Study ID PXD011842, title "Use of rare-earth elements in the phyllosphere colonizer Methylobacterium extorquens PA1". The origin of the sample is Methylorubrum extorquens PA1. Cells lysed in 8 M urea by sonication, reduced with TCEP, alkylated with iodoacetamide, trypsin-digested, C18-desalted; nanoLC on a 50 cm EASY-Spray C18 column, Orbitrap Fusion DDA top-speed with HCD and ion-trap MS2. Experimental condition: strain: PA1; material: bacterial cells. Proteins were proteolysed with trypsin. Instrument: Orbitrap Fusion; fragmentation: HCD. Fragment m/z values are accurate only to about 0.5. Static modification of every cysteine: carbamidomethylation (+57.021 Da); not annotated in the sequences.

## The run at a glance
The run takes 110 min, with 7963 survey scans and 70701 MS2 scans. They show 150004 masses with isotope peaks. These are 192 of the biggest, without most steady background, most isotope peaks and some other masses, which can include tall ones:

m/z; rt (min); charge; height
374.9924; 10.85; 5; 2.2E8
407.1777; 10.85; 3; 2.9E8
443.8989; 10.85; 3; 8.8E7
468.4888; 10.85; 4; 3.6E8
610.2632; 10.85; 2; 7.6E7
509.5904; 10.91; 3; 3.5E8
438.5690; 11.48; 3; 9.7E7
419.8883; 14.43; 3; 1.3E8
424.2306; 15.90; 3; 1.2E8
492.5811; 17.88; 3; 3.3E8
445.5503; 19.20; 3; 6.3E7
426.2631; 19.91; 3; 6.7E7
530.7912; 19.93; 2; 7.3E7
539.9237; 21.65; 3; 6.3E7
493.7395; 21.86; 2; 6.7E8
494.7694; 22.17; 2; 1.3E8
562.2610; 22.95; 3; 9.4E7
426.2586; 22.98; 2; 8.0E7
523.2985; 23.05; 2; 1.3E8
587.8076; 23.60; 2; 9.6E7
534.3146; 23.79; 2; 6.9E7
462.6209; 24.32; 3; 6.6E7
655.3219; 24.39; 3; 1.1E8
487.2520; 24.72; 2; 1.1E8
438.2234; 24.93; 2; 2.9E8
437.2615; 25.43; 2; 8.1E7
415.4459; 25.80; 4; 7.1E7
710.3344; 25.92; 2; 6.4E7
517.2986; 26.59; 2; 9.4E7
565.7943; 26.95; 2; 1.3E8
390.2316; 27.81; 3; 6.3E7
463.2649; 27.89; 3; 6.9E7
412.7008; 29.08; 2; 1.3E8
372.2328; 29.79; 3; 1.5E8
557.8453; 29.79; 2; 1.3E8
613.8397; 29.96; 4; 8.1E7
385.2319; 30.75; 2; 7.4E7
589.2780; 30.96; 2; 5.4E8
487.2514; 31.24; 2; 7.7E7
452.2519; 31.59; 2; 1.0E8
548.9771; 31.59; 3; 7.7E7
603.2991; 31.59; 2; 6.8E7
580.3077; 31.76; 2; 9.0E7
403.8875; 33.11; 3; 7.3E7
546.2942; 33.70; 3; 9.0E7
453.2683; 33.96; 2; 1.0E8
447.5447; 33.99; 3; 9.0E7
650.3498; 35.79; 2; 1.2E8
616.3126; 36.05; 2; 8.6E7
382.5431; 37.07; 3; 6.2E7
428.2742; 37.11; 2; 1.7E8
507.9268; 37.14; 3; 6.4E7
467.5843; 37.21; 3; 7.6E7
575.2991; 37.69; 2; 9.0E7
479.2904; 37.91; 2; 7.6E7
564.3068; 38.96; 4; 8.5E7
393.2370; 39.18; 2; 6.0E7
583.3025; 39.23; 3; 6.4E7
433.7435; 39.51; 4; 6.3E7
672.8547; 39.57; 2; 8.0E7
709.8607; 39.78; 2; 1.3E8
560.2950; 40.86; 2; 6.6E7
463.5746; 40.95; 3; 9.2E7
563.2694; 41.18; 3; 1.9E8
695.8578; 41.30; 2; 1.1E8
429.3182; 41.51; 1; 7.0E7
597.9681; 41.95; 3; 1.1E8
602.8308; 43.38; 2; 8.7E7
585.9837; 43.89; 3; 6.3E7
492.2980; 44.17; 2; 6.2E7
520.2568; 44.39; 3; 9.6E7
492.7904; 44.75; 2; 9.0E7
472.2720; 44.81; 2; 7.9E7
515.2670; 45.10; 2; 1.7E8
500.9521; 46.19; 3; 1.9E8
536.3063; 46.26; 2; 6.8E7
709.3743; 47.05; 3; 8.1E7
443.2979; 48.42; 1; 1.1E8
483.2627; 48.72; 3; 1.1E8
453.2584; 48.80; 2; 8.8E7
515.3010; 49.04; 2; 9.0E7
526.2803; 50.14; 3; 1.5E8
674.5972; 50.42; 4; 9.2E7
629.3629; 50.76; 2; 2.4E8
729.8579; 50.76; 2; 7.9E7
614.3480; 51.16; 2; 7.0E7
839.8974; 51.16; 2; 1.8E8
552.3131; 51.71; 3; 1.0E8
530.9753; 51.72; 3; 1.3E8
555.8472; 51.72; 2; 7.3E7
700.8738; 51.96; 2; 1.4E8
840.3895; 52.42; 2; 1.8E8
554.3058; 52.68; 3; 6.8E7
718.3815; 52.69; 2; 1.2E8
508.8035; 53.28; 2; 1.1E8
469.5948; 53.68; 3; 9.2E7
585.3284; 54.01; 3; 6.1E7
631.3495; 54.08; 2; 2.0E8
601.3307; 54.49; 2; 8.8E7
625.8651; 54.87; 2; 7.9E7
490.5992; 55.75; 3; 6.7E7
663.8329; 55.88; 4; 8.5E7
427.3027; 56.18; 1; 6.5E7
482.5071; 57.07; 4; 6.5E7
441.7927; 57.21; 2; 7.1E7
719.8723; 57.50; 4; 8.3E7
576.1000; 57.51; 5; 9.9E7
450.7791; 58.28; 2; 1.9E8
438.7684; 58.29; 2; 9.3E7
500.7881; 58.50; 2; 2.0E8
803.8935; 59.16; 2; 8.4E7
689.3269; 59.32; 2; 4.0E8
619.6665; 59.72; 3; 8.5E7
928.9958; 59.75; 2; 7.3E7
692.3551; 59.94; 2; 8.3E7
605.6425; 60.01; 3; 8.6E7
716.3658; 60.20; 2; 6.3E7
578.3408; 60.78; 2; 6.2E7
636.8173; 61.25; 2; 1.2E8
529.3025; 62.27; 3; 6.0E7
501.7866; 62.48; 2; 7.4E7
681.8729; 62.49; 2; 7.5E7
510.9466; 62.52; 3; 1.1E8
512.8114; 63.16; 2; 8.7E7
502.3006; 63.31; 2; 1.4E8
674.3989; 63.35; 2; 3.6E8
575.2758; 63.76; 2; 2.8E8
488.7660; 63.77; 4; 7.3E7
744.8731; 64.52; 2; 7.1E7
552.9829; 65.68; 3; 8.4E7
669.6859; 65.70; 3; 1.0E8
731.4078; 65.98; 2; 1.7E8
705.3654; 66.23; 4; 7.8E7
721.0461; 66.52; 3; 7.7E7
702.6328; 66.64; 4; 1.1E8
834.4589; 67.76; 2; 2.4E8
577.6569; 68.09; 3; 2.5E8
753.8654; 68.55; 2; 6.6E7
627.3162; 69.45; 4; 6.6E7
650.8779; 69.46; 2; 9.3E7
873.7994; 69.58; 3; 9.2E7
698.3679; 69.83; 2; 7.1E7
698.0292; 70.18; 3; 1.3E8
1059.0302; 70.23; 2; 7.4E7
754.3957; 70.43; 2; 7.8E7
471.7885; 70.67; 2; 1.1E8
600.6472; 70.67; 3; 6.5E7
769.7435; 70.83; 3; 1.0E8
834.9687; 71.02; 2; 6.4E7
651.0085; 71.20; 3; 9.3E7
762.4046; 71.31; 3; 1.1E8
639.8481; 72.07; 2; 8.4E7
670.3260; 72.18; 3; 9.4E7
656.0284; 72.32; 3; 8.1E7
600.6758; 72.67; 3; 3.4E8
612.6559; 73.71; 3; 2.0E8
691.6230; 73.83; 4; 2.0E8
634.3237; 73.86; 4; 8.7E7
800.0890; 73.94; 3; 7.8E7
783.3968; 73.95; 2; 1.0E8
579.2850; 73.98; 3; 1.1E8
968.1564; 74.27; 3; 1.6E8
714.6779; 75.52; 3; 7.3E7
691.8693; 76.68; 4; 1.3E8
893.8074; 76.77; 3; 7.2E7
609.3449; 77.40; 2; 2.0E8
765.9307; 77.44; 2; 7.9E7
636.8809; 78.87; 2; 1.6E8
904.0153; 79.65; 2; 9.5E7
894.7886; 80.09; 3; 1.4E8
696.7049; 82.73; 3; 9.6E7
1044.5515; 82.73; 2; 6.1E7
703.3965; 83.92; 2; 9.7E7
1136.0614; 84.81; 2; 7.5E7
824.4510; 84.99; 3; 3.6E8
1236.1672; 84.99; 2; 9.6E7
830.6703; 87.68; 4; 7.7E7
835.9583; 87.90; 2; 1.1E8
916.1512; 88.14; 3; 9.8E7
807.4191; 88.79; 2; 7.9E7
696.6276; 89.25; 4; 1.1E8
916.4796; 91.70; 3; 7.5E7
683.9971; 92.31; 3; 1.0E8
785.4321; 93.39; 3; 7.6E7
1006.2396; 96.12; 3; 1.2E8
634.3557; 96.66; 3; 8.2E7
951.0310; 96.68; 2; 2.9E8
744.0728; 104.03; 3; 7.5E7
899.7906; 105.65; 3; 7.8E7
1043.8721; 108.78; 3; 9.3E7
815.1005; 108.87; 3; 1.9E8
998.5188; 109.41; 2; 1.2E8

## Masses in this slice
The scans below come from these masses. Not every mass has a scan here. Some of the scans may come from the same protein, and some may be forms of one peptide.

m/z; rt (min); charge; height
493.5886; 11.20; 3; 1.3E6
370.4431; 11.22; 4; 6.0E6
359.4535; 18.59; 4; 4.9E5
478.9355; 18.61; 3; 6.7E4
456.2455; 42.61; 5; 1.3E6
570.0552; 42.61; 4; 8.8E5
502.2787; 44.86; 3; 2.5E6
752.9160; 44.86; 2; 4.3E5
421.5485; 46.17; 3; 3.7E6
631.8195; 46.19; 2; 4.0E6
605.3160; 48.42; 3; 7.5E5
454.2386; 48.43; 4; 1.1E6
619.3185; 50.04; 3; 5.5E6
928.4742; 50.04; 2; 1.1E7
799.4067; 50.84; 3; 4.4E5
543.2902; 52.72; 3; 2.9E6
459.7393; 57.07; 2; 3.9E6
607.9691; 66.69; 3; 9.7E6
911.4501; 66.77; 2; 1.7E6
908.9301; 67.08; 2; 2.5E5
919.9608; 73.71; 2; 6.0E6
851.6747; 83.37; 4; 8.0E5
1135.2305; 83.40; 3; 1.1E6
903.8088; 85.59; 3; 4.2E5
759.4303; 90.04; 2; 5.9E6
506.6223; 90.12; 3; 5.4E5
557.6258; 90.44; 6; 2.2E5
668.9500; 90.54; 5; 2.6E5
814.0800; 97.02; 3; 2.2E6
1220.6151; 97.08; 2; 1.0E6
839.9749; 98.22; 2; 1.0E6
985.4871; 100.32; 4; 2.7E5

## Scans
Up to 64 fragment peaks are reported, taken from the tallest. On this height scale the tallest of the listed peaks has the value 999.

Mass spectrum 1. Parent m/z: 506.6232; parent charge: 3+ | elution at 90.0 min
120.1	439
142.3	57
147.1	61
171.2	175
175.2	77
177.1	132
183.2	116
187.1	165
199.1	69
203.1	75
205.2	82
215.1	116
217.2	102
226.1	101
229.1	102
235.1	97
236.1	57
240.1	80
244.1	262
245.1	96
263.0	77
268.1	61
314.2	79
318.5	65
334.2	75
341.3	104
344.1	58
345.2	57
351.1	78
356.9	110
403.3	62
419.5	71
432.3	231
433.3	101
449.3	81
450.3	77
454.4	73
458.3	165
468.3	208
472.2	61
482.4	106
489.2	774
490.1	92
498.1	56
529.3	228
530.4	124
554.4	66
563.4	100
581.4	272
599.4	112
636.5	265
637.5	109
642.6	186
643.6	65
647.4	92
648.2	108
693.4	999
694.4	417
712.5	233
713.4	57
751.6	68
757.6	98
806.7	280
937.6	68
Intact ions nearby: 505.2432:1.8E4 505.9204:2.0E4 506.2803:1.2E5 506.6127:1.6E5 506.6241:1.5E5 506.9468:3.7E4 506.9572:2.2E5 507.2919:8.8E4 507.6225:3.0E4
Candidate peptides:
1. ITGPIVMIGFGSIGR (prob. 0.99)
Fragment assignments: 120.1 = F immonium, 175.2 = y1, 187.1 = a2, 215.1 = b2, 244.1 = a3, 341.3 = a4, 356.9 = b7^2+, 432.3 = y4, 472.2 = y5-NH3, 482.4 = b5, 489.2 = y5, 490.1 = y5 M+1, 563.4 = b6-H2O, 581.4 = b6, 636.5 = y6, 637.5 = y6 M+1, 693.4 = y7, 694.4 = y7 M+1, 712.5 = b7, 713.4 = b7 M+1, 806.7 = y8, 937.6 = y9

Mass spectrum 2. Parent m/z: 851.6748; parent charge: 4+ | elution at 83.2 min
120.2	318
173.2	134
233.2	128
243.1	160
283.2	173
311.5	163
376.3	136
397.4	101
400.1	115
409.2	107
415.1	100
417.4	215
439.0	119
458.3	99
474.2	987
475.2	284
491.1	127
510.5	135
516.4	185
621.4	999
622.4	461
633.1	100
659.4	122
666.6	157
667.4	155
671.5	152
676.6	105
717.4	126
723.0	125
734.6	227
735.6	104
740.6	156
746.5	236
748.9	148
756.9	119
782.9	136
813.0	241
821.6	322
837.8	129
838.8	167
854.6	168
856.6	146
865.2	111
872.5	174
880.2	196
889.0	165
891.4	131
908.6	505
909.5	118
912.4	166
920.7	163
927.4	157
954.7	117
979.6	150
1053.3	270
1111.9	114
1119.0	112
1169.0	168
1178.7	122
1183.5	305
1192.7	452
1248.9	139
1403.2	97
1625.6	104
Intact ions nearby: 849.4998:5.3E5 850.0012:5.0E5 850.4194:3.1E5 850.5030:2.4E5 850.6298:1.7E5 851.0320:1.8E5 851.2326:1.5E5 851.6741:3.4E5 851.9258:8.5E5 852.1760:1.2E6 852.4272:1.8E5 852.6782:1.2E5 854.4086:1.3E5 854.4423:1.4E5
Candidate peptides:
1. SLNQQLEQAREQAQSQPAGGGGFLSSIFGGGQR (prob. 0.90)
Fragment assignments: 120.2 = F immonium, 173.2 = a2, 311.5 = y6^2+, 417.4 = y4, 474.2 = y5, 475.2 = y5 M+1, 621.4 = y6, 622.4 = y6 M+1, 666.6 = b6-H2O, 717.4 = y7-NH3, 734.6 = y7 or y16^2+, 782.9 = y17^2+, 813.0 = b14^2+, 821.6 = y8, 856.6 = b15^2+, 908.6 = y9, 909.5 = y9 M+1, 920.7 = b16^2+, 954.7 = y20^2+, 1119.0 = y23^2+ or b22^2+, 1169.0 = y11 or b10, 1183.5 = b23-H2O^2+, 1248.9 = b24^2+

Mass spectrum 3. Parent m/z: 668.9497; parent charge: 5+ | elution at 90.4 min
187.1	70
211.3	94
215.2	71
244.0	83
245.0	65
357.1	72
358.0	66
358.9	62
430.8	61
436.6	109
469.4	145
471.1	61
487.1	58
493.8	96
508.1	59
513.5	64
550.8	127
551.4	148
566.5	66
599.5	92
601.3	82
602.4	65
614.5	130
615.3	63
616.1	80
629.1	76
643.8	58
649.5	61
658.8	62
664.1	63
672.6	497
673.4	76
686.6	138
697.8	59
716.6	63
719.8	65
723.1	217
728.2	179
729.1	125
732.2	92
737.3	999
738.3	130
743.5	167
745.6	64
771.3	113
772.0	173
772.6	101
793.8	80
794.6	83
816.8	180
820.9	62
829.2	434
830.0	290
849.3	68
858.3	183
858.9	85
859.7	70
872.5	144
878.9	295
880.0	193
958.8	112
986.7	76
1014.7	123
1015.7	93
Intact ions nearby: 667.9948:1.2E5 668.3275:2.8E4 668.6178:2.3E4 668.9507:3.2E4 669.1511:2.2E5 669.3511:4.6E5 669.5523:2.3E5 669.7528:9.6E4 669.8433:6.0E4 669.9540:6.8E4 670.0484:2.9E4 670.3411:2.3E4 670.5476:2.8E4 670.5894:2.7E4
Candidate peptides:
1. VQEHQHILDENEIVDGIDELGVLLYGHKK (prob. 0.99)
Fragment assignments: 357.1 = b3, 469.4 = y4, 508.1 = y9^2+, 550.8 = b9^2+, 614.5 = y5-H2O, 615.3 = y5-H2O M+1, 629.1 = y11^2+, 672.6 = b11^2+, 686.6 = y12^2+, 737.3 = b12^2+, 745.6 = y6, 829.2 = y15^2+, 872.5 = b7, 878.9 = y16^2+, 1014.7 = y9, 1015.7 = y9 M+1

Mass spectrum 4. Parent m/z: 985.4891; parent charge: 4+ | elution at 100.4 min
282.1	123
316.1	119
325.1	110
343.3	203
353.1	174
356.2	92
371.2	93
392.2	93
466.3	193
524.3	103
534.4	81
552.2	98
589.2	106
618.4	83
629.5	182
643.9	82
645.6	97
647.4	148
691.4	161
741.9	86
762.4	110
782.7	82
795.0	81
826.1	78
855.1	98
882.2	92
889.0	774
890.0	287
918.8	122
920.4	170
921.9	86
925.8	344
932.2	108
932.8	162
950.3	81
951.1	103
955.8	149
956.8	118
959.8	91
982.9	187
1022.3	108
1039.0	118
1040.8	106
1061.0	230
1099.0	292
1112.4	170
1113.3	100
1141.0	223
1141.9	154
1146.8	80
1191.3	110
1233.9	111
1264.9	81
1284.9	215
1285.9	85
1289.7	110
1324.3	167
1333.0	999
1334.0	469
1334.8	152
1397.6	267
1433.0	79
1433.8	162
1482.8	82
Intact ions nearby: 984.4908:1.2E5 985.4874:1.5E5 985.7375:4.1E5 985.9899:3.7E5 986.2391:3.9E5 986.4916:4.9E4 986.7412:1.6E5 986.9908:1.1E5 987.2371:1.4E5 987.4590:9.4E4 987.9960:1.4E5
Candidate peptides:
1. ELGALYIDTVAEPWTGFYFDKDLSQADRTNYALR (prob. 0.90)
Fragment assignments: 282.1 = b3-H2O, 353.1 = b4-H2O, 371.2 = b4, 466.3 = b5-H2O, 647.4 = b6, 741.9 = y18^3+, 826.1 = y14^2+, 889.0 = y22^3+, 925.8 = y23-H2O^3+, 932.8 = b17^2+, 1022.3 = y26^3+, 1039.0 = y17^2+, 1112.4 = y18^2+, 1141.0 = y19^2+, 1146.8 = b11 or y29-H2O^3+, 1191.3 = y20^2+, 1333.0 = y22^2+, 1397.6 = y23^2+, 1433.0 = y24^2+

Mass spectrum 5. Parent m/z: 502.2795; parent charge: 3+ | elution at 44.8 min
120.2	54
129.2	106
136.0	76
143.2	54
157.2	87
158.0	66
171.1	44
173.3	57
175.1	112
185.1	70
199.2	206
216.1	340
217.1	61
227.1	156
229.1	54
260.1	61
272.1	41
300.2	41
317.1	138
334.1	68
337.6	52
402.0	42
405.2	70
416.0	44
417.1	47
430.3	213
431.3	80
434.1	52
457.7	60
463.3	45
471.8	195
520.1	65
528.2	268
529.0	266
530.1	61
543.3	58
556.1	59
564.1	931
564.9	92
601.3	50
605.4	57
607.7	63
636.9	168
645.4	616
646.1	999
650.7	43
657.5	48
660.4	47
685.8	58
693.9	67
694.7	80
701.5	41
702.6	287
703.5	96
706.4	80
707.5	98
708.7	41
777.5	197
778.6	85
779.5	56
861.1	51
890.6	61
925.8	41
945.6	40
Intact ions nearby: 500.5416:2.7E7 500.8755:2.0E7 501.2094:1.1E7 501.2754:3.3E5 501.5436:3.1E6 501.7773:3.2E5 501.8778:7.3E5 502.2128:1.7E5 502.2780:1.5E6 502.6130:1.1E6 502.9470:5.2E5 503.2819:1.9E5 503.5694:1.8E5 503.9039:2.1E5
Candidate peptides:
1. TNYALRENILAAR (prob. 0.99)
Fragment assignments: 136.0 = Y immonium, 157.2 = y1-H2O, 175.1 = y1, 199.2 = b2-NH3, 216.1 = b2, 229.1 = y2-NH3, 317.1 = y3, 430.3 = y4, 431.3 = y4 M+1, 471.8 = y8^2+, 528.2 = y9^2+, 543.3 = y5, 564.1 = y10^2+, 645.4 = y11^2+, 657.5 = y6, 702.6 = y12^2+

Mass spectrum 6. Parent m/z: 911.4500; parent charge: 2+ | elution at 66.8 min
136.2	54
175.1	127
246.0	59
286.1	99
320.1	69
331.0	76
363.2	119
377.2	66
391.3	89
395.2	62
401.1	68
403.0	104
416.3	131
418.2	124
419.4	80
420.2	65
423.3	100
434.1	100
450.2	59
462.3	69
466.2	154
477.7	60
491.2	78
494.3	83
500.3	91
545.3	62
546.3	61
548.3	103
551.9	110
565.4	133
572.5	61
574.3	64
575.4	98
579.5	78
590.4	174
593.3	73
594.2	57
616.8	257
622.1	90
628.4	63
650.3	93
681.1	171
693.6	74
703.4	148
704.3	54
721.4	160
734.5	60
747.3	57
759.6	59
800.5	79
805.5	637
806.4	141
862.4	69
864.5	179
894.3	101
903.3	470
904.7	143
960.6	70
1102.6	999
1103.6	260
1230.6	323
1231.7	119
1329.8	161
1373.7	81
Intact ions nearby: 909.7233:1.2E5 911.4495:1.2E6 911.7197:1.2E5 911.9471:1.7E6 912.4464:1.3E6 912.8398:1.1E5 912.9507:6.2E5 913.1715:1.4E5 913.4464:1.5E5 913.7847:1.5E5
Candidate peptides:
1. MNSEERDIINGIFQR (prob. 0.99)
Fragment assignments: 175.1 = y1, 246.0 = b2, 286.1 = y2-NH3, 434.1 = a4, 450.2 = y3, 462.3 = b4, 545.3 = y4-H2O, 574.3 = b5-NH3, 616.8 = y10^2+, 681.1 = y11^2+, 734.5 = y6, 747.3 = b6, 862.4 = b7, 903.3 = precursor-NH3^2+, 960.6 = y8

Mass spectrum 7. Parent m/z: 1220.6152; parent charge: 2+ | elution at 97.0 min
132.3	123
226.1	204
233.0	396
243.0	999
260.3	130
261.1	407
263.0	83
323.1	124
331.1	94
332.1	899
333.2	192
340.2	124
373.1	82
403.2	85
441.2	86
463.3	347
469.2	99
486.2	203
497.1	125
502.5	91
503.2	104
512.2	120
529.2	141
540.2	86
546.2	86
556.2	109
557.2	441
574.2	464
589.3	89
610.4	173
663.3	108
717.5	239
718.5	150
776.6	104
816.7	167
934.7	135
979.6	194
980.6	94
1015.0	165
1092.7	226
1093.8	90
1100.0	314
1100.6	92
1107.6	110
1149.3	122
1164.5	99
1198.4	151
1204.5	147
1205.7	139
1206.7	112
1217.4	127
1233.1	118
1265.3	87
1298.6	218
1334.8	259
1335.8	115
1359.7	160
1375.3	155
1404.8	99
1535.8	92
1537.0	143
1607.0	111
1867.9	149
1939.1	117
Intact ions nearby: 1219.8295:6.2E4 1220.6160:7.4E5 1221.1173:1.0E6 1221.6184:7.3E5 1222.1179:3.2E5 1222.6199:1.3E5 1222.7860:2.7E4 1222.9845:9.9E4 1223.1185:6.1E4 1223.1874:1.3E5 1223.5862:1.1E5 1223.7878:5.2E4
Candidate peptides:
1. NQPYAPYAMAQLIYVQEEAIK (prob. 0.99)
Fragment assignments: 226.1 = b2-NH3, 243.0 = b2, 260.3 = y2, 323.1 = b3-NH3, 331.1 = y3, 340.2 = b3, 486.2 = b4-NH3, 503.2 = b4, 546.2 = a5, 556.2 = b5-H2O, 557.2 = b5-NH3, 574.2 = b5, 589.3 = y5, 717.5 = y6, 816.7 = y7, 979.6 = y8, 980.6 = y8 M+1, 1092.7 = y9, 1093.8 = y9 M+1, 1100.0 = y19^2+, 1107.6 = b10, 1404.8 = y12, 1535.8 = y13, 1607.0 = y14

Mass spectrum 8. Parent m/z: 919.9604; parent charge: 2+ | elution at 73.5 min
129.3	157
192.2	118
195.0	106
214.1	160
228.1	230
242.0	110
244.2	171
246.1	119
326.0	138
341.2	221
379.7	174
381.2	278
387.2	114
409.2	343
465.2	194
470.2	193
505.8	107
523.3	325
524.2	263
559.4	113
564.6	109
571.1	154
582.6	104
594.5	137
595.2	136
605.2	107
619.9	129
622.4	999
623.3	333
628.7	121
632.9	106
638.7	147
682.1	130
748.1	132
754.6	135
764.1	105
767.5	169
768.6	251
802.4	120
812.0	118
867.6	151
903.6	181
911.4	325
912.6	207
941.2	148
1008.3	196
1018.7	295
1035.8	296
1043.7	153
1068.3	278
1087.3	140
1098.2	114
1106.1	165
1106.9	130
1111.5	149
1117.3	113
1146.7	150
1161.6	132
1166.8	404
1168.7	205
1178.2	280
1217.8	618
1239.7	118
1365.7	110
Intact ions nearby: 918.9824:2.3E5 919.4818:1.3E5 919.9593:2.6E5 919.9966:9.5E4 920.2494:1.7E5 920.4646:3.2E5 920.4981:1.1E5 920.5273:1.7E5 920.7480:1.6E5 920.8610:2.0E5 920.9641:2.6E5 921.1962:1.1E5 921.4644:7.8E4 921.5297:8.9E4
Candidate peptides:
1. [Gln->pyro-Glu]-QALLNVAQDTGSSTPEPK (prob. 0.99)
Fragment assignments: 244.2 = y2, 381.2 = a4, 409.2 = b4, 470.2 = y4, 523.3 = b5, 571.1 = y5, 594.5 = a6, 622.4 = b6, 623.3 = b6 M+1, 802.4 = y8, 903.6 = y9, 911.4 = precursor-H2O^2+, 1018.7 = y10, 1146.7 = y11, 1217.8 = y12

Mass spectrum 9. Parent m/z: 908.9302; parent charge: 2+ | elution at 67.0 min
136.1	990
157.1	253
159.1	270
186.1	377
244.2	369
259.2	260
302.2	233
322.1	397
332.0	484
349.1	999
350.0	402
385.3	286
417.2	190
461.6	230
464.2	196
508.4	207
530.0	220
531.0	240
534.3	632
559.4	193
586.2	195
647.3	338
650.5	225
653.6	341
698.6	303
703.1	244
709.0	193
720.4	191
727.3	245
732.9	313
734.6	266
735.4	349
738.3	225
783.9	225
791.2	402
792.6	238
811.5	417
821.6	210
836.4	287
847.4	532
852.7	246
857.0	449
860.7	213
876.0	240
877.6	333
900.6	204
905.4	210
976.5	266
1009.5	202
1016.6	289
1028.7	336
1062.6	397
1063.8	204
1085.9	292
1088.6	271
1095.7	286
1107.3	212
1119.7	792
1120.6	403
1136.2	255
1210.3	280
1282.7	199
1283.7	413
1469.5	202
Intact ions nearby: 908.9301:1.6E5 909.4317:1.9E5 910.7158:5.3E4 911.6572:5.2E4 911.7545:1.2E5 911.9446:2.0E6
Candidate peptides:
1. NAYWYGSQLSIEETR (prob. 0.99)
Fragment assignments: 136.1 = Y immonium, 157.1 = y1-H2O, 159.1 = W immonium, 186.1 = b2, 259.2 = y2-NH3, 349.1 = b3, 534.3 = y4, 647.3 = y5, 698.6 = b5, 727.3 = a6, 734.6 = y6, 738.3 = b6-NH3, 847.4 = y7, 1062.6 = y9, 1063.8 = y9 M+1, 1119.7 = y10, 1120.6 = y10 M+1, 1282.7 = y11, 1283.7 = b11

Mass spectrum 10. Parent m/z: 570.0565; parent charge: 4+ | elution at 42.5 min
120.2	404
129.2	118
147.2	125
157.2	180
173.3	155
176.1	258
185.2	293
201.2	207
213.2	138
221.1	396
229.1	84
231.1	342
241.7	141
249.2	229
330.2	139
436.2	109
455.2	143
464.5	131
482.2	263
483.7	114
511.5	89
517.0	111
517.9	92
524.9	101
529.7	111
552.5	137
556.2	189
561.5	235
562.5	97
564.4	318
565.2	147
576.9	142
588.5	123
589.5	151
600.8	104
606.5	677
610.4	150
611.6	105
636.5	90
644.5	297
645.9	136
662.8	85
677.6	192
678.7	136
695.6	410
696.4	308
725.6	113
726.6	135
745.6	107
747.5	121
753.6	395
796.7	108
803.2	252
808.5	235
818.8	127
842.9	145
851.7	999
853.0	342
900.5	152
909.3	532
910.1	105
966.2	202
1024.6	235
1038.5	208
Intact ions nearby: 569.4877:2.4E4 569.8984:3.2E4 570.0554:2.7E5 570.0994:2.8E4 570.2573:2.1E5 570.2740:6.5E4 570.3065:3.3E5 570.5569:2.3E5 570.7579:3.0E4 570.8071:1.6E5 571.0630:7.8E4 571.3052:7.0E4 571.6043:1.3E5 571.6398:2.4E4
Candidate peptides:
1. FTVIDPVDTHKDLADKHGLR (prob. 0.99)
Fragment assignments: 120.2 = F immonium, 173.3 = y3^2+, 221.1 = a2, 231.1 = b2-H2O or b4^2+, 241.7 = y4^2+, 249.2 = b2, 330.2 = b3-H2O, 482.2 = y4, 576.9 = y10^2+, 606.5 = y16^3+, 610.4 = y5, 695.6 = y12^2+, 725.6 = y6, 753.6 = y13^2+, 803.2 = y14^2+, 851.7 = y15^2+, 909.3 = y8 or y16^2+, 1024.6 = y9

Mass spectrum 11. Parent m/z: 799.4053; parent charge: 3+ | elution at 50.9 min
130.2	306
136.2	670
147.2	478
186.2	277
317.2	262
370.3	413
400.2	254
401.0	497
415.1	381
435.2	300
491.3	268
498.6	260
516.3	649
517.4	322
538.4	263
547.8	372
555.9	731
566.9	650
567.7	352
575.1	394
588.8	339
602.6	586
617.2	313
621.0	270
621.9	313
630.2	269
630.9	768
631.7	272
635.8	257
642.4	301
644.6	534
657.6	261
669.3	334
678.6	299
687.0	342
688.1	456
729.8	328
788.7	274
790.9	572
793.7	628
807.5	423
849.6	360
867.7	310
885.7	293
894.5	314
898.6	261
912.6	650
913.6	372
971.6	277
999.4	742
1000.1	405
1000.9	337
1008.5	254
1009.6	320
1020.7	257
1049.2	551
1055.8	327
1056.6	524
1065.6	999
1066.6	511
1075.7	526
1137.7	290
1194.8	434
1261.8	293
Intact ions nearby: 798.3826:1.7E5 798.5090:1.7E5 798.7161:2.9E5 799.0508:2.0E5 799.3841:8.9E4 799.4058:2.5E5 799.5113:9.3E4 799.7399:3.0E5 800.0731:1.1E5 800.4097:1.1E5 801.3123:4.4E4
Candidate peptides:
1. MLERPATLYGAGAGSNYQAQGLK (prob. 0.99)
Fragment assignments: 136.2 = Y immonium, 147.2 = y1, 317.2 = y3, 400.2 = b7^2+, 516.3 = y5, 538.4 = b9^2+, 566.9 = b10^2+, 602.6 = b11^2+, 630.9 = b12^2+, 644.6 = y6, 657.6 = b13-H2O^2+, 793.7 = precursor-H2O^3+, 807.5 = y7, 885.7 = y18^2+, 894.5 = b8-H2O, 912.6 = b8, 913.6 = b8 M+1, 1008.5 = y9, 1065.6 = y10, 1066.6 = y10 M+1, 1075.7 = b9

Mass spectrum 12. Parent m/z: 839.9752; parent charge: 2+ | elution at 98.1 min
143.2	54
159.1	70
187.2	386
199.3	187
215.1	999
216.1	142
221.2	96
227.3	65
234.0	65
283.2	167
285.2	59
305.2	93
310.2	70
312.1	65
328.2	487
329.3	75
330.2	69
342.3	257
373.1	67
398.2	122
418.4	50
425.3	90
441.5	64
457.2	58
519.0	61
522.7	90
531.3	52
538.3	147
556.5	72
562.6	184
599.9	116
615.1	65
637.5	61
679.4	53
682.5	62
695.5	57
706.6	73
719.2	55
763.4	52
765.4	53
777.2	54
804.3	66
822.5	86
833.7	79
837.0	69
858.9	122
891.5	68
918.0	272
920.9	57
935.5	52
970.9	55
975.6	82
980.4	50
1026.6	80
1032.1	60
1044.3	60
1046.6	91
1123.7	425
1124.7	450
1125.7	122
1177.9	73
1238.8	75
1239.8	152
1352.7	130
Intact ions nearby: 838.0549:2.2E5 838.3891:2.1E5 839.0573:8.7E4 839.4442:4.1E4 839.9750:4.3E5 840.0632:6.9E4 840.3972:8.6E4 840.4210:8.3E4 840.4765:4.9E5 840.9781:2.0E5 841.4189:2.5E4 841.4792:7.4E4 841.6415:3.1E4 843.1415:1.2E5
Candidate peptides:
1. TLILDPGQFYILASK (prob. 0.99)
Fragment assignments: 187.2 = a2, 215.1 = b2, 234.0 = y2, 305.2 = y3, 310.2 = b3-H2O, 328.2 = b3, 418.4 = y4, 531.3 = y5, 538.3 = b5-H2O, 556.5 = b5, 562.6 = y10^2+, 682.5 = a7, 1026.6 = y9, 1123.7 = y10

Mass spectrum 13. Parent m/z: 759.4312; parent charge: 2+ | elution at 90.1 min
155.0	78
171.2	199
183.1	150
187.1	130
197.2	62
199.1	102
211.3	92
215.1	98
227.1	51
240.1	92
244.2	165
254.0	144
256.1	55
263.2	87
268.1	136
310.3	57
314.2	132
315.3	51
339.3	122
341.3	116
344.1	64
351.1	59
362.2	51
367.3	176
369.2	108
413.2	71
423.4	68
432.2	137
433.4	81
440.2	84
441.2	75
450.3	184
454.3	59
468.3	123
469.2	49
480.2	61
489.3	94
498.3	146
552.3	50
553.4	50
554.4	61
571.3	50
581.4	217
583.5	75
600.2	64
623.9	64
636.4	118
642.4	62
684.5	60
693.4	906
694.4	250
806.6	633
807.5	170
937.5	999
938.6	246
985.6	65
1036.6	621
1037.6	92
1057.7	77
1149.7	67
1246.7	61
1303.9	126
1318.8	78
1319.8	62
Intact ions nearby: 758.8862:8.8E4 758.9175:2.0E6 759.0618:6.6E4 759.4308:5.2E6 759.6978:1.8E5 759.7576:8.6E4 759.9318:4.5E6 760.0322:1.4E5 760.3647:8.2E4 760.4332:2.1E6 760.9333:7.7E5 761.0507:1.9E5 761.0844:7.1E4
The same neutral mass as scan 1, at another charge and at about the same time. Shared peaks include scan 1's b6, y4, y5, y6, y7, y8 and y9.
Candidate peptides:
1. ITGPIVMIGFGSIGR (prob. 0.99)
Fragment assignments: 187.1 = a2, 197.2 = b2-H2O, 215.1 = b2 or y2-NH3, 244.2 = a3, 341.3 = a4, 369.2 = b4, 432.2 = y4, 454.3 = a5, 489.3 = y5, 553.4 = a6, 581.4 = b6, 623.9 = y12^2+, 636.4 = y6, 684.5 = a7, 693.4 = y7, 806.6 = y8, 807.5 = y8 M+1, 937.5 = y9, 938.6 = y9 M+1, 1036.6 = y10, 1037.6 = y10 M+1, 1149.7 = y11, 1246.7 = y12, 1303.9 = y13

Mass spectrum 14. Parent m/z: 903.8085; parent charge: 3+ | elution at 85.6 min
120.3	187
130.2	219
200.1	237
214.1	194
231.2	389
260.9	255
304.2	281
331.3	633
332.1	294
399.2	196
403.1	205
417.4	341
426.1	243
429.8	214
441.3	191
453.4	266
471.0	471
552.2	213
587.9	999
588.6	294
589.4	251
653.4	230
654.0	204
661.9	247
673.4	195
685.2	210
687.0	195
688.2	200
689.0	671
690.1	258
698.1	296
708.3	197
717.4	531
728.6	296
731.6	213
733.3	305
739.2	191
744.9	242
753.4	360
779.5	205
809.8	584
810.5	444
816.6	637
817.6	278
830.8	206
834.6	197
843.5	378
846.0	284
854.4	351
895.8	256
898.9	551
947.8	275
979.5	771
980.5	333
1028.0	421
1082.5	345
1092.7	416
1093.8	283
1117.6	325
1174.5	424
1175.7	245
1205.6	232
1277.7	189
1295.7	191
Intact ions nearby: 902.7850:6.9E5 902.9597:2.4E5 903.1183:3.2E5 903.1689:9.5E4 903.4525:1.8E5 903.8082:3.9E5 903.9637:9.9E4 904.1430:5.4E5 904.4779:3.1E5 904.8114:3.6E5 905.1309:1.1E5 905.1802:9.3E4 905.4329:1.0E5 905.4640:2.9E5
Against scan 7, the neutral mass is about 269.19 Da heavier. Shared peaks include scan 7's y3, y6, y7, y8 and y9. Moved by the same mass: scan 7's b5 to 843.5 (b7 here).
Candidate peptides:
1. LRNQPYAPYAMAQLIYVQEEAIK (prob. 0.99)
Fragment assignments: 130.2 = y1-NH3, 331.3 = y3, 471.0 = b8^2+, 552.2 = b9^2+, 587.9 = b10^2+, 653.4 = b11^2+, 689.0 = b12^2+, 717.4 = y6, 809.8 = b14^2+, 816.6 = y7, 817.6 = y7 M+1, 843.5 = b7, 947.8 = b16^2+, 979.5 = y8, 980.5 = y8 M+1, 1092.7 = y9, 1093.8 = y9 M+1, 1174.5 = b10, 1175.7 = b10 M+1, 1205.6 = y10

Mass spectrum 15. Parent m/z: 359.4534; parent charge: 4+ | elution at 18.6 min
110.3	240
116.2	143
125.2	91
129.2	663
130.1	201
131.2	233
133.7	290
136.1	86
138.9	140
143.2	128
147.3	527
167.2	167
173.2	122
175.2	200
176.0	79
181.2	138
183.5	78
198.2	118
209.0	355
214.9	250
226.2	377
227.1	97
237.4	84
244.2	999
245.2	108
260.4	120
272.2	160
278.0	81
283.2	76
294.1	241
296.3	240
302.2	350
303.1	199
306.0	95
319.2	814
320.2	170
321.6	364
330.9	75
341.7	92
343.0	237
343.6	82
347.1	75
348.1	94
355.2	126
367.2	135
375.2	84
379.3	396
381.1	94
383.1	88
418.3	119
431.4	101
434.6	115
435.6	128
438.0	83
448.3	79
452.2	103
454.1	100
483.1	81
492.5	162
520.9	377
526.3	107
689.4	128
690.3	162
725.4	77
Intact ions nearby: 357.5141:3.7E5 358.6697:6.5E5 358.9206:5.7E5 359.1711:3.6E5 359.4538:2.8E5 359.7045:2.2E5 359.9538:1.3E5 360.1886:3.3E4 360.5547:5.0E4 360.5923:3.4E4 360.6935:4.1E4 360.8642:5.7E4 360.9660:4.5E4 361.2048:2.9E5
Candidate peptides:
1. RHTGLIDVDRPR (prob. 0.99)
Fragment assignments: 110.3 = H immonium, 129.2 = a1, 175.2 = y1, 198.2 = b3^2+, 272.2 = y2, 283.2 = b5^2+, 294.1 = b2, 355.2 = precursor-H2O^4+, 367.2 = a3, 379.3 = y6^2+, 452.2 = b4, 492.5 = y8^2+, 520.9 = y9^2+, 526.3 = y4-NH3

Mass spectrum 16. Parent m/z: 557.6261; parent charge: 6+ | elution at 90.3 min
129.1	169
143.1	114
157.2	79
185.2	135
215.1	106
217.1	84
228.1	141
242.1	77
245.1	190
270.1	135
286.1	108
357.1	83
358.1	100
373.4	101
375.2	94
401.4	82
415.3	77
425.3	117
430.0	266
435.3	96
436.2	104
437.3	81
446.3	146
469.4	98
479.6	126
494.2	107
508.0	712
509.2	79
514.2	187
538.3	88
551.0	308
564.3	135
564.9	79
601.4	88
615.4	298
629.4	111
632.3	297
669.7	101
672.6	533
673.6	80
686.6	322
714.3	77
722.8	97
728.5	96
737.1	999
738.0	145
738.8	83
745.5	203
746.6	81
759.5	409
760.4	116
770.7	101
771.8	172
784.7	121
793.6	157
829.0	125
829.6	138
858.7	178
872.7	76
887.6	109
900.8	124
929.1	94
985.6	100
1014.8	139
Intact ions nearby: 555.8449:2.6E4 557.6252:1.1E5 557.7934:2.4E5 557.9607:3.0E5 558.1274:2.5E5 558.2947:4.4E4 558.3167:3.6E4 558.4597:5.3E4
Same neutral mass as scan 3, in a different charge state and at about the same time. Shared peaks include scan 3's b9^2+, b11^2+, b12^2+, y4, y6, y9, y9^2+ and y12^2+.
Candidate peptides:
1. VQEHQHILDENEIVDGIDELGVLLYGHKK (prob. 0.99)
Fragment assignments: 228.1 = b2, 357.1 = b3, 373.4 = y6^2+, 430.0 = y7^2+, 469.4 = y4, 479.6 = y8^2+, 494.2 = b4, 508.0 = y9^2+, 551.0 = b9^2+, 615.4 = b10^2+ or y5-NH3, 632.3 = y5, 672.6 = b11^2+, 686.6 = y12^2+, 737.1 = b12^2+, 745.5 = y6, 746.6 = y6 M+1, 759.5 = b6, 760.4 = b6 M+1, 771.8 = y14^2+, 793.6 = b13^2+, 858.7 = y7, 872.7 = b7, 900.8 = b15^2+, 929.1 = b16^2+, 985.6 = b8 or b17^2+, 1014.8 = y9

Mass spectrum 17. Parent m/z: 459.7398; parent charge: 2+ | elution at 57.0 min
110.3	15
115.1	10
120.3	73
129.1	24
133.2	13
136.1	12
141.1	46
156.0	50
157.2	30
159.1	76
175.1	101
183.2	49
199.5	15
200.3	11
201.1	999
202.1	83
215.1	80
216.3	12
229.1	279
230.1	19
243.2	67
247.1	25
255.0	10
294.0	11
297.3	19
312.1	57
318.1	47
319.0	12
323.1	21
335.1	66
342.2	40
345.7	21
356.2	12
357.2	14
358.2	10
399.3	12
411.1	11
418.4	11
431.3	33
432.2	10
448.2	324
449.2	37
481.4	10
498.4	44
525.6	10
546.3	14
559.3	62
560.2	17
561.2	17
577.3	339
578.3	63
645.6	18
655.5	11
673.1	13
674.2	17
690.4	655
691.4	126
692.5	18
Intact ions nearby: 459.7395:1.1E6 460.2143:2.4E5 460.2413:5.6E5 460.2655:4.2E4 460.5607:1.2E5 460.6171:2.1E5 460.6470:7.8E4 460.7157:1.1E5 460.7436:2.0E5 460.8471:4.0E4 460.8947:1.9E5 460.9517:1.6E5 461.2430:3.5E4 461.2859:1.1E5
Candidate peptides:
1. DILELCR (prob. 0.99)
Fragment assignments: 175.1 = y1, 201.1 = a2, 229.1 = b2, 318.1 = y2-NH3, 335.1 = y2, 342.2 = b3, 345.7 = y5^2+, 431.3 = y3-NH3, 432.2 = y3-NH3 M+1, 448.2 = y3, 449.2 = y3 M+1, 559.3 = y4-H2O, 577.3 = y4, 578.3 = y4 M+1, 690.4 = y5, 691.4 = y5 M+1

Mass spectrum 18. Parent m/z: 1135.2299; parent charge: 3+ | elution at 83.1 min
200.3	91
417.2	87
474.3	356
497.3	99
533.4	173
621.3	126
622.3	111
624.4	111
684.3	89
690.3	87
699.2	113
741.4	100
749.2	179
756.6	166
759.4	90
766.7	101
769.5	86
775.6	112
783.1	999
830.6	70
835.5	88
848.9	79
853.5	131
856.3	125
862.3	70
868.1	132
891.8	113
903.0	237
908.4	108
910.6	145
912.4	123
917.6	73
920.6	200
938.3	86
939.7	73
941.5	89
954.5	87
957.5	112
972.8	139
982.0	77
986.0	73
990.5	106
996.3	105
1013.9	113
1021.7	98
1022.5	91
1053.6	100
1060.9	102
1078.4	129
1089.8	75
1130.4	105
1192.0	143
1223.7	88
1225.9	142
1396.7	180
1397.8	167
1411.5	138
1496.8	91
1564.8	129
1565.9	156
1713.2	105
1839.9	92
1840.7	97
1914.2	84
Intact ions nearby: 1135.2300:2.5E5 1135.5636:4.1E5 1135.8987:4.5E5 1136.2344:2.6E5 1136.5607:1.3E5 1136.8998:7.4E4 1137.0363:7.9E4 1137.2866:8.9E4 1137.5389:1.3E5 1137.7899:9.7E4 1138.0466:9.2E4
The same neutral mass as scan 2, at another charge and at about the same time. The peaks in common include that scan's b16^2+, y4, y5, y6, y9, y17^2+ and y20^2+.
Candidate peptides:
1. SLNQQLEQAREQAQSQPAGGGGFLSSIFGGGQR (prob. 0.90)
Fragment assignments: 417.2 = y4, 474.3 = y5, 621.3 = y6, 684.3 = b6, 749.2 = b13^2+, 783.1 = y17^2+, 908.4 = y9, 920.6 = b16^2+, 941.5 = b8, 954.5 = y20^2+, 990.5 = y21^2+, 1021.7 = y10, 1089.8 = b21^2+, 1192.0 = b23^2+, 1396.7 = y15, 1496.8 = b13, 1564.8 = y17, 1565.9 = y17 M+1, 1839.9 = b16, 1840.7 = b16 M+1

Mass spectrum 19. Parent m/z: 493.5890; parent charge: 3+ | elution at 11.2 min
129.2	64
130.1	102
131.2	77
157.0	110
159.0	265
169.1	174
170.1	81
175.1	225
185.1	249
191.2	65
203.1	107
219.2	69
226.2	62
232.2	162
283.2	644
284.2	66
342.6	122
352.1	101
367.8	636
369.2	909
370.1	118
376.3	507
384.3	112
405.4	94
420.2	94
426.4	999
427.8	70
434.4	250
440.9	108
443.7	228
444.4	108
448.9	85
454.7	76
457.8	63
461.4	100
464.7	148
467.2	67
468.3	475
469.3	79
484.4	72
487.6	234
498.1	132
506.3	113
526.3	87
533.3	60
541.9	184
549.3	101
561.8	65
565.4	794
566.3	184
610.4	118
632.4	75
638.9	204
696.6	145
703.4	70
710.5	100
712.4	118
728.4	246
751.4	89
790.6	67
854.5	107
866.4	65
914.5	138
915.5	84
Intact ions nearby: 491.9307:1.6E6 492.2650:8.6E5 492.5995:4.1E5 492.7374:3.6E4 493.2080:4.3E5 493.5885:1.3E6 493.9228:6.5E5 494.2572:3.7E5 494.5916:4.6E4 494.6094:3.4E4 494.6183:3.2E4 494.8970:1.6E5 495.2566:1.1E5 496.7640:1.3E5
Candidate peptides:
1. SDGPKKDWPVHGR (prob. 0.99)
Fragment assignments: 159.0 = W immonium, 175.1 = y1, 185.1 = b2-H2O or y3^2+, 203.1 = b2, 232.2 = y2, 283.2 = y5^2+, 369.2 = y3, 370.1 = y3 M+1, 376.3 = y6^2+, 426.4 = y11^3+, 448.9 = b8-H2O^2+, 457.8 = b8^2+, 467.2 = b5-H2O, 468.3 = y4, 469.3 = y4 M+1, 487.6 = precursor-H2O^3+, 506.3 = b9^2+, 561.8 = y9^2+, 565.4 = y5, 566.3 = y5 M+1, 610.4 = y10^2+, 638.9 = y11^2+, 696.6 = y12^2+, 728.4 = b7, 751.4 = y6, 866.4 = y7, 914.5 = b8, 915.5 = b8 M+1

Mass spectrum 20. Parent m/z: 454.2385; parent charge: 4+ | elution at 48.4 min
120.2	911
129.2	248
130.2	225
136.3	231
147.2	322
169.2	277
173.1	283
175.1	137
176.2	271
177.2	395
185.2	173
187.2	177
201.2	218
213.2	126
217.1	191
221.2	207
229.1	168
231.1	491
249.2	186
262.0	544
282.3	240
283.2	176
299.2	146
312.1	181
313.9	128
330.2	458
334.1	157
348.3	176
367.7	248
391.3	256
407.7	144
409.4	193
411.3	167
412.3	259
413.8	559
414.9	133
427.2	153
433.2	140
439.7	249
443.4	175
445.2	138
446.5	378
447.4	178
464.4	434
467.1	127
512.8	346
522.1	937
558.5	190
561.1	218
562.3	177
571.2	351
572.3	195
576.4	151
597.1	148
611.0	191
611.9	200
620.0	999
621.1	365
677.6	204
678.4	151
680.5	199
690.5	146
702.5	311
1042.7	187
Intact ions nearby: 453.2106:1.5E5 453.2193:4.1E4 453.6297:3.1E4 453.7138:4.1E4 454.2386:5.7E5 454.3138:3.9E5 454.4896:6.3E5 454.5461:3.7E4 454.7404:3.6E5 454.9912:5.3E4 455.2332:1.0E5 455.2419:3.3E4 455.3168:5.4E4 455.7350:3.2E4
Against scan 10, the neutral mass is about 463.27 Da lighter. Recurring here: that scan's b2. Moved by the same mass, divided by the ion's charge: scan 10's y5 to 147.2 (y1 here), y6 to 262.0 (y2 here), y12^2+ to 464.4 (y8^2+ here), y13^2+ to 522.1 (y9^2+ here), y14^2+ to 571.2 (y10^2+ here).
Candidate peptides:
1. FTVIDPVDTHKDLADK (prob. 0.99)
Fragment assignments: 120.2 = F immonium, 129.2 = y1-H2O, 147.2 = y1, 221.2 = a2, 231.1 = b2-H2O or b4^2+, 249.2 = b2, 262.0 = y2, 330.2 = b3-H2O, 348.3 = b3, 413.8 = y11^3+ or y7^2+, 443.4 = b4-H2O, 446.5 = y4, 464.4 = y8^2+, 522.1 = y9^2+, 571.2 = y10^2+, 576.4 = b5, 620.0 = y11^2+, 677.6 = y12^2+, 1042.7 = y9

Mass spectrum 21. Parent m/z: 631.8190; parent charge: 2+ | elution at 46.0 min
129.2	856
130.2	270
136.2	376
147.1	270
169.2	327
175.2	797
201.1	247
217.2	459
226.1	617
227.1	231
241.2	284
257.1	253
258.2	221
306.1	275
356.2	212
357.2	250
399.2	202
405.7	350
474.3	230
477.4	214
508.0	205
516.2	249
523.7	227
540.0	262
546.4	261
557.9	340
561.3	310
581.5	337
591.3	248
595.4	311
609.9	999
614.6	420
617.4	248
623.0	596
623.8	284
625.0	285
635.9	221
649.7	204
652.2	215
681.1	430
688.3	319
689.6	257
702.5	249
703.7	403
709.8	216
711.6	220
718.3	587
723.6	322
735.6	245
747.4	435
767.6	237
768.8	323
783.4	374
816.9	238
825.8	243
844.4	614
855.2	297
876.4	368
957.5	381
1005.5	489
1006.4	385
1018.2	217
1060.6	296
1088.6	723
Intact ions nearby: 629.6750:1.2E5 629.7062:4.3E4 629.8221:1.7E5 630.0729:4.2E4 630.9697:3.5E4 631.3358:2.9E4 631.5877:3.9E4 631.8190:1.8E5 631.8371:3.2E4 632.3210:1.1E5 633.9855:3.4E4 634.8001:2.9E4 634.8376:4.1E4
Candidate peptides:
1. TREEWAALMR (prob. 0.99)
Fragment assignments: 175.2 = y1, 241.2 = b2-NH3, 258.2 = b2, 306.1 = y2, 516.2 = b4, 561.3 = y5, 581.5 = y9^2+, 623.0 = precursor-H2O^2+, 702.5 = b5, 747.4 = y6, 844.4 = b7, 876.4 = y7, 957.5 = b8, 1005.5 = y8, 1006.4 = y8 M+1, 1060.6 = a9, 1088.6 = b9

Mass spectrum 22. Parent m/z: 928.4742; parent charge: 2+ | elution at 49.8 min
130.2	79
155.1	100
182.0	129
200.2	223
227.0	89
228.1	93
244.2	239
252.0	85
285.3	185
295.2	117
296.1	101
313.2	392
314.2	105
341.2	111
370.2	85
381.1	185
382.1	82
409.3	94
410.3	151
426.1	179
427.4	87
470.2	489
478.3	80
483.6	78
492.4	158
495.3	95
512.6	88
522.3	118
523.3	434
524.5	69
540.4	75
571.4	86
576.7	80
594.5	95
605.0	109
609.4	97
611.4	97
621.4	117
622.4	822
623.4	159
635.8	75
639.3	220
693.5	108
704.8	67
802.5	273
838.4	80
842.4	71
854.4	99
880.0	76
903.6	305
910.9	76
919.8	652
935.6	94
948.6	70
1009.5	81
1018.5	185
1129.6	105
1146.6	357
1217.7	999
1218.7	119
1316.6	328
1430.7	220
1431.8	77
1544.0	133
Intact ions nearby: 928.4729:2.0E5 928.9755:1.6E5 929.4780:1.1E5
Against scan 8, the neutral mass is about 17.03 Da heavier. The peaks in common include scan 8's y2, y4, y5, y8, y9, y10, y11 and y12. Moved by the same mass: that scan's b4 to 426.1, b5 to 540.4, b6 to 639.3.
Candidate peptides:
1. QALLNVAQDTGSSTPEPK (prob. 0.99)
Fragment assignments: 130.2 = y1-NH3, 182.0 = b2-H2O, 200.2 = b2, 244.2 = y2, 285.3 = a3, 295.2 = b3-H2O, 313.2 = b3, 409.3 = b4-NH3, 426.1 = b4, 470.2 = y4, 522.3 = b5-H2O, 523.3 = b5-NH3, 524.5 = b5-NH3 M+1, 540.4 = b5, 571.4 = y5, 609.4 = y12^2+, 611.4 = a6, 621.4 = b6-H2O, 622.4 = b6-NH3, 623.4 = b6-NH3 M+1, 639.3 = b6, 693.5 = b7-NH3, 802.5 = y8, 838.4 = b8, 903.6 = y9, 919.8 = precursor-H2O^2+, 935.6 = b9-H2O, 1018.5 = y10, 1146.6 = y11, 1217.7 = y12, 1218.7 = y12 M+1, 1316.6 = y13, 1430.7 = y14, 1431.8 = y14 M+1, 1544.0 = y15

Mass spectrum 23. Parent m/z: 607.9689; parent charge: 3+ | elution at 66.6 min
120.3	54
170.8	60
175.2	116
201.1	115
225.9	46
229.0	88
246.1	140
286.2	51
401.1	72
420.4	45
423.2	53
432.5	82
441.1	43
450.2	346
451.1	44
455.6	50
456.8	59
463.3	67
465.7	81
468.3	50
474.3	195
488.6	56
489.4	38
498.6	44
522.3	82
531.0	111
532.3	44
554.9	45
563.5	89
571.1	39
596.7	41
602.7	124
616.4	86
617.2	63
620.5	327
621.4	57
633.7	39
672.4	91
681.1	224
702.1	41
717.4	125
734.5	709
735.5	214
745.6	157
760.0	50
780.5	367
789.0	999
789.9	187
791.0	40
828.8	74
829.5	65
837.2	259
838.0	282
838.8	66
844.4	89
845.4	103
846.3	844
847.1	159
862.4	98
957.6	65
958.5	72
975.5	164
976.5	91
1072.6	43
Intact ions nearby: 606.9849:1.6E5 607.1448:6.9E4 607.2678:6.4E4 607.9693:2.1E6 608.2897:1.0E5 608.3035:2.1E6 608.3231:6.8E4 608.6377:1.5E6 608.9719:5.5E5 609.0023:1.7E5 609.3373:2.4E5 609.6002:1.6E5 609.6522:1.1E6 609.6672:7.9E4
Same neutral mass as scan 6, at another charge and at about the same time. The peaks in common include scan 6's b2, b7, y1, y3, y6, y10^2+ and y11^2+.
Candidate peptides:
1. MNSEERDIINGIFQR (prob. 0.99)
Fragment assignments: 120.3 = F immonium, 175.2 = y1, 225.9 = y3^2+, 229.0 = b2-NH3, 246.1 = b2, 286.2 = y2-NH3, 450.2 = y3, 451.1 = y3 M+1, 563.5 = y4, 616.4 = y10^2+, 620.5 = y5, 621.4 = y5 M+1, 681.1 = y11^2+, 717.4 = y6-NH3, 734.5 = y6, 735.5 = y6 M+1, 745.6 = y12^2+, 789.0 = y13^2+, 837.2 = y14-H2O^2+, 844.4 = b7-H2O, 846.3 = y14^2+, 862.4 = b7, 958.5 = b8-NH3, 975.5 = b8, 976.5 = b8 M+1

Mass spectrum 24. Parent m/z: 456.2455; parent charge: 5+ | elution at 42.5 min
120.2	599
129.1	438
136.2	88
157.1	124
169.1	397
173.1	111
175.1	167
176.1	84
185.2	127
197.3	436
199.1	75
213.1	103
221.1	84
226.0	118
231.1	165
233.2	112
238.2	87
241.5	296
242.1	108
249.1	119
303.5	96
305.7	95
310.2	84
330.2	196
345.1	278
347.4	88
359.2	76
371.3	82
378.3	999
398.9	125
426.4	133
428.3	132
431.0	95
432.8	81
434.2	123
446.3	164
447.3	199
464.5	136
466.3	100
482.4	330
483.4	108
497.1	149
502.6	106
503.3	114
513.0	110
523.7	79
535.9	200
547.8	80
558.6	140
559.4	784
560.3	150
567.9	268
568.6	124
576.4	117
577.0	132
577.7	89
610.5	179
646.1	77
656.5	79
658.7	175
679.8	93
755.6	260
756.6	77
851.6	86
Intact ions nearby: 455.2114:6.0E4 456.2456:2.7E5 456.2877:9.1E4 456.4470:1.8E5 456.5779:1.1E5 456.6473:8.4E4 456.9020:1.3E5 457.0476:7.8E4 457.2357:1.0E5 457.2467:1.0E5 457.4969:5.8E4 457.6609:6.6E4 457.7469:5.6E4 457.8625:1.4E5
Same neutral mass as scan 10, at another charge and at about the same time. The peaks in common include that scan's b2, y4, y5, y10^2+ and y15^2+.
Candidate peptides:
1. FTVIDPVDTHKDLADKHGLR (prob. 0.99)
Fragment assignments: 120.2 = F immonium, 157.1 = y1-H2O, 175.1 = y1, 221.1 = a2, 249.1 = b2, 330.2 = b3-H2O, 345.1 = y3, 482.4 = y4, 483.4 = y4 M+1, 576.4 = b5, 577.0 = y10^2+, 610.5 = y5, 851.6 = y15^2+

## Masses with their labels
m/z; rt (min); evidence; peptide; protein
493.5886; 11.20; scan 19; SDGPKKDWPVHGR; Homospermidine synthase (A0A1S1P7Z3)
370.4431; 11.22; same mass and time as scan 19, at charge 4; SDGPKKDWPVHGR; Homospermidine synthase (A0A1S1P7Z3)
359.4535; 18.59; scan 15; RHTGLIDVDRPR; 2'-deoxycytidine 5'-triphosphate deaminase (A0AAX3WFS5)
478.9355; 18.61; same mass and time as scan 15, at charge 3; RHTGLIDVDRPR; 2'-deoxycytidine 5'-triphosphate deaminase (A0AAX3WFS5)
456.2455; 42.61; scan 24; FTVIDPVDTHKDLADKHGLR; Homospermidine synthase (A0A1S1P7Z3)
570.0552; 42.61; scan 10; FTVIDPVDTHKDLADKHGLR; Homospermidine synthase (A0A1S1P7Z3)
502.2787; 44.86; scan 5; TNYALRENILAAR; Homospermidine synthase (A0A1S1P7Z3)
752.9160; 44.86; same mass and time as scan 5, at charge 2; TNYALRENILAAR; Homospermidine synthase (A0A1S1P7Z3)
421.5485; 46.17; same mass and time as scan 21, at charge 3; TREEWAALMR; Homospermidine synthase (A0A1S1P7Z3)
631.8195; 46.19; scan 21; TREEWAALMR; Homospermidine synthase (A0A1S1P7Z3)
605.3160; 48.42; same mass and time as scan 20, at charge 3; FTVIDPVDTHKDLADK; Homospermidine synthase (A0A1S1P7Z3)
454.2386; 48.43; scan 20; FTVIDPVDTHKDLADK; Homospermidine synthase (A0A1S1P7Z3)
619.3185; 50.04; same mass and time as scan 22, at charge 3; QALLNVAQDTGSSTPEPK; Homospermidine synthase (A0A1S1P7Z3)
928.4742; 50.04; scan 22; QALLNVAQDTGSSTPEPK; Homospermidine synthase (A0A1S1P7Z3)
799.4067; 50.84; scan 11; MLERPATLYGAGAGSNYQAQGLK; 2'-deoxycytidine 5'-triphosphate deaminase (A0AAX3WFS5)
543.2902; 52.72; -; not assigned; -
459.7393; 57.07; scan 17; DILELCR; Homospermidine synthase (A0A1S1P7Z3)
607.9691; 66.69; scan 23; MNSEERDIINGIFQR; DUF2076 domain-containing protein (A0AAX3WA10)
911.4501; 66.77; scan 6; MNSEERDIINGIFQR; DUF2076 domain-containing protein (A0AAX3WA10)
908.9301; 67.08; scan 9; NAYWYGSQLSIEETR; Homospermidine synthase (A0A1S1P7Z3)
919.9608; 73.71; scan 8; [Gln->pyro-Glu]-QALLNVAQDTGSSTPEPK; Homospermidine synthase (A0A1S1P7Z3)
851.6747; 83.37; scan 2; SLNQQLEQAREQAQSQPAGGGGFLSSIFGGGQR; DUF2076 domain-containing protein (A0AAX3WA10)
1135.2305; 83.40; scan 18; SLNQQLEQAREQAQSQPAGGGGFLSSIFGGGQR; DUF2076 domain-containing protein (A0AAX3WA10)
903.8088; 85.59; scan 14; LRNQPYAPYAMAQLIYVQEEAIK; DUF2076 domain-containing protein (A0AAX3WA10)
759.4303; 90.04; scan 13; ITGPIVMIGFGSIGR; Homospermidine synthase (A0A1S1P7Z3)
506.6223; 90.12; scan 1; ITGPIVMIGFGSIGR; Homospermidine synthase (A0A1S1P7Z3)
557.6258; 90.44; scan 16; VQEHQHILDENEIVDGIDELGVLLYGHKK; Homospermidine synthase (A0A1S1P7Z3)
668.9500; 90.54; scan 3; VQEHQHILDENEIVDGIDELGVLLYGHKK; Homospermidine synthase (A0A1S1P7Z3)
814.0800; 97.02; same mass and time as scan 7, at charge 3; NQPYAPYAMAQLIYVQEEAIK; DUF2076 domain-containing protein (A0AAX3WA10)
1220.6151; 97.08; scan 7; NQPYAPYAMAQLIYVQEEAIK; DUF2076 domain-containing protein (A0AAX3WA10)
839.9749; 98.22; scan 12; TLILDPGQFYILASK; 2'-deoxycytidine 5'-triphosphate deaminase (A0AAX3WFS5)
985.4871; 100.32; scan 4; ELGALYIDTVAEPWTGFYFDKDLSQADRTNYALR; Homospermidine synthase (A0A1S1P7Z3)

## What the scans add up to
- Scans 1, 3, 4, 5, 8, 9, 10, 13, 16, 17, 19, 20, 21, 22 and 24: 11 peptides of Homospermidine synthase (BK022_15140, A0A1S1P7Z3, Methylorubrum extorquens). These scans cover residues 2-29, 46-65, 104-151, 177-204 and 349-392 of its 482 residues.
- Scans 2, 6, 7, 14, 18 and 23: 4 peptides of DUF2076 domain-containing protein (KEC54_16100, A0AAX3WA10, Methylorubrum extorquens). These scans cover residues 1-15 and 36-91 of its 243 residues.
- Scans 11, 12 and 15: 3 peptides of 2'-deoxycytidine 5'-triphosphate deaminase (KEC54_01770, A0AAX3WFS5, Methylorubrum extorquens). These scans cover residues 219-230, 248-262 and 336-358 of its 372 residues.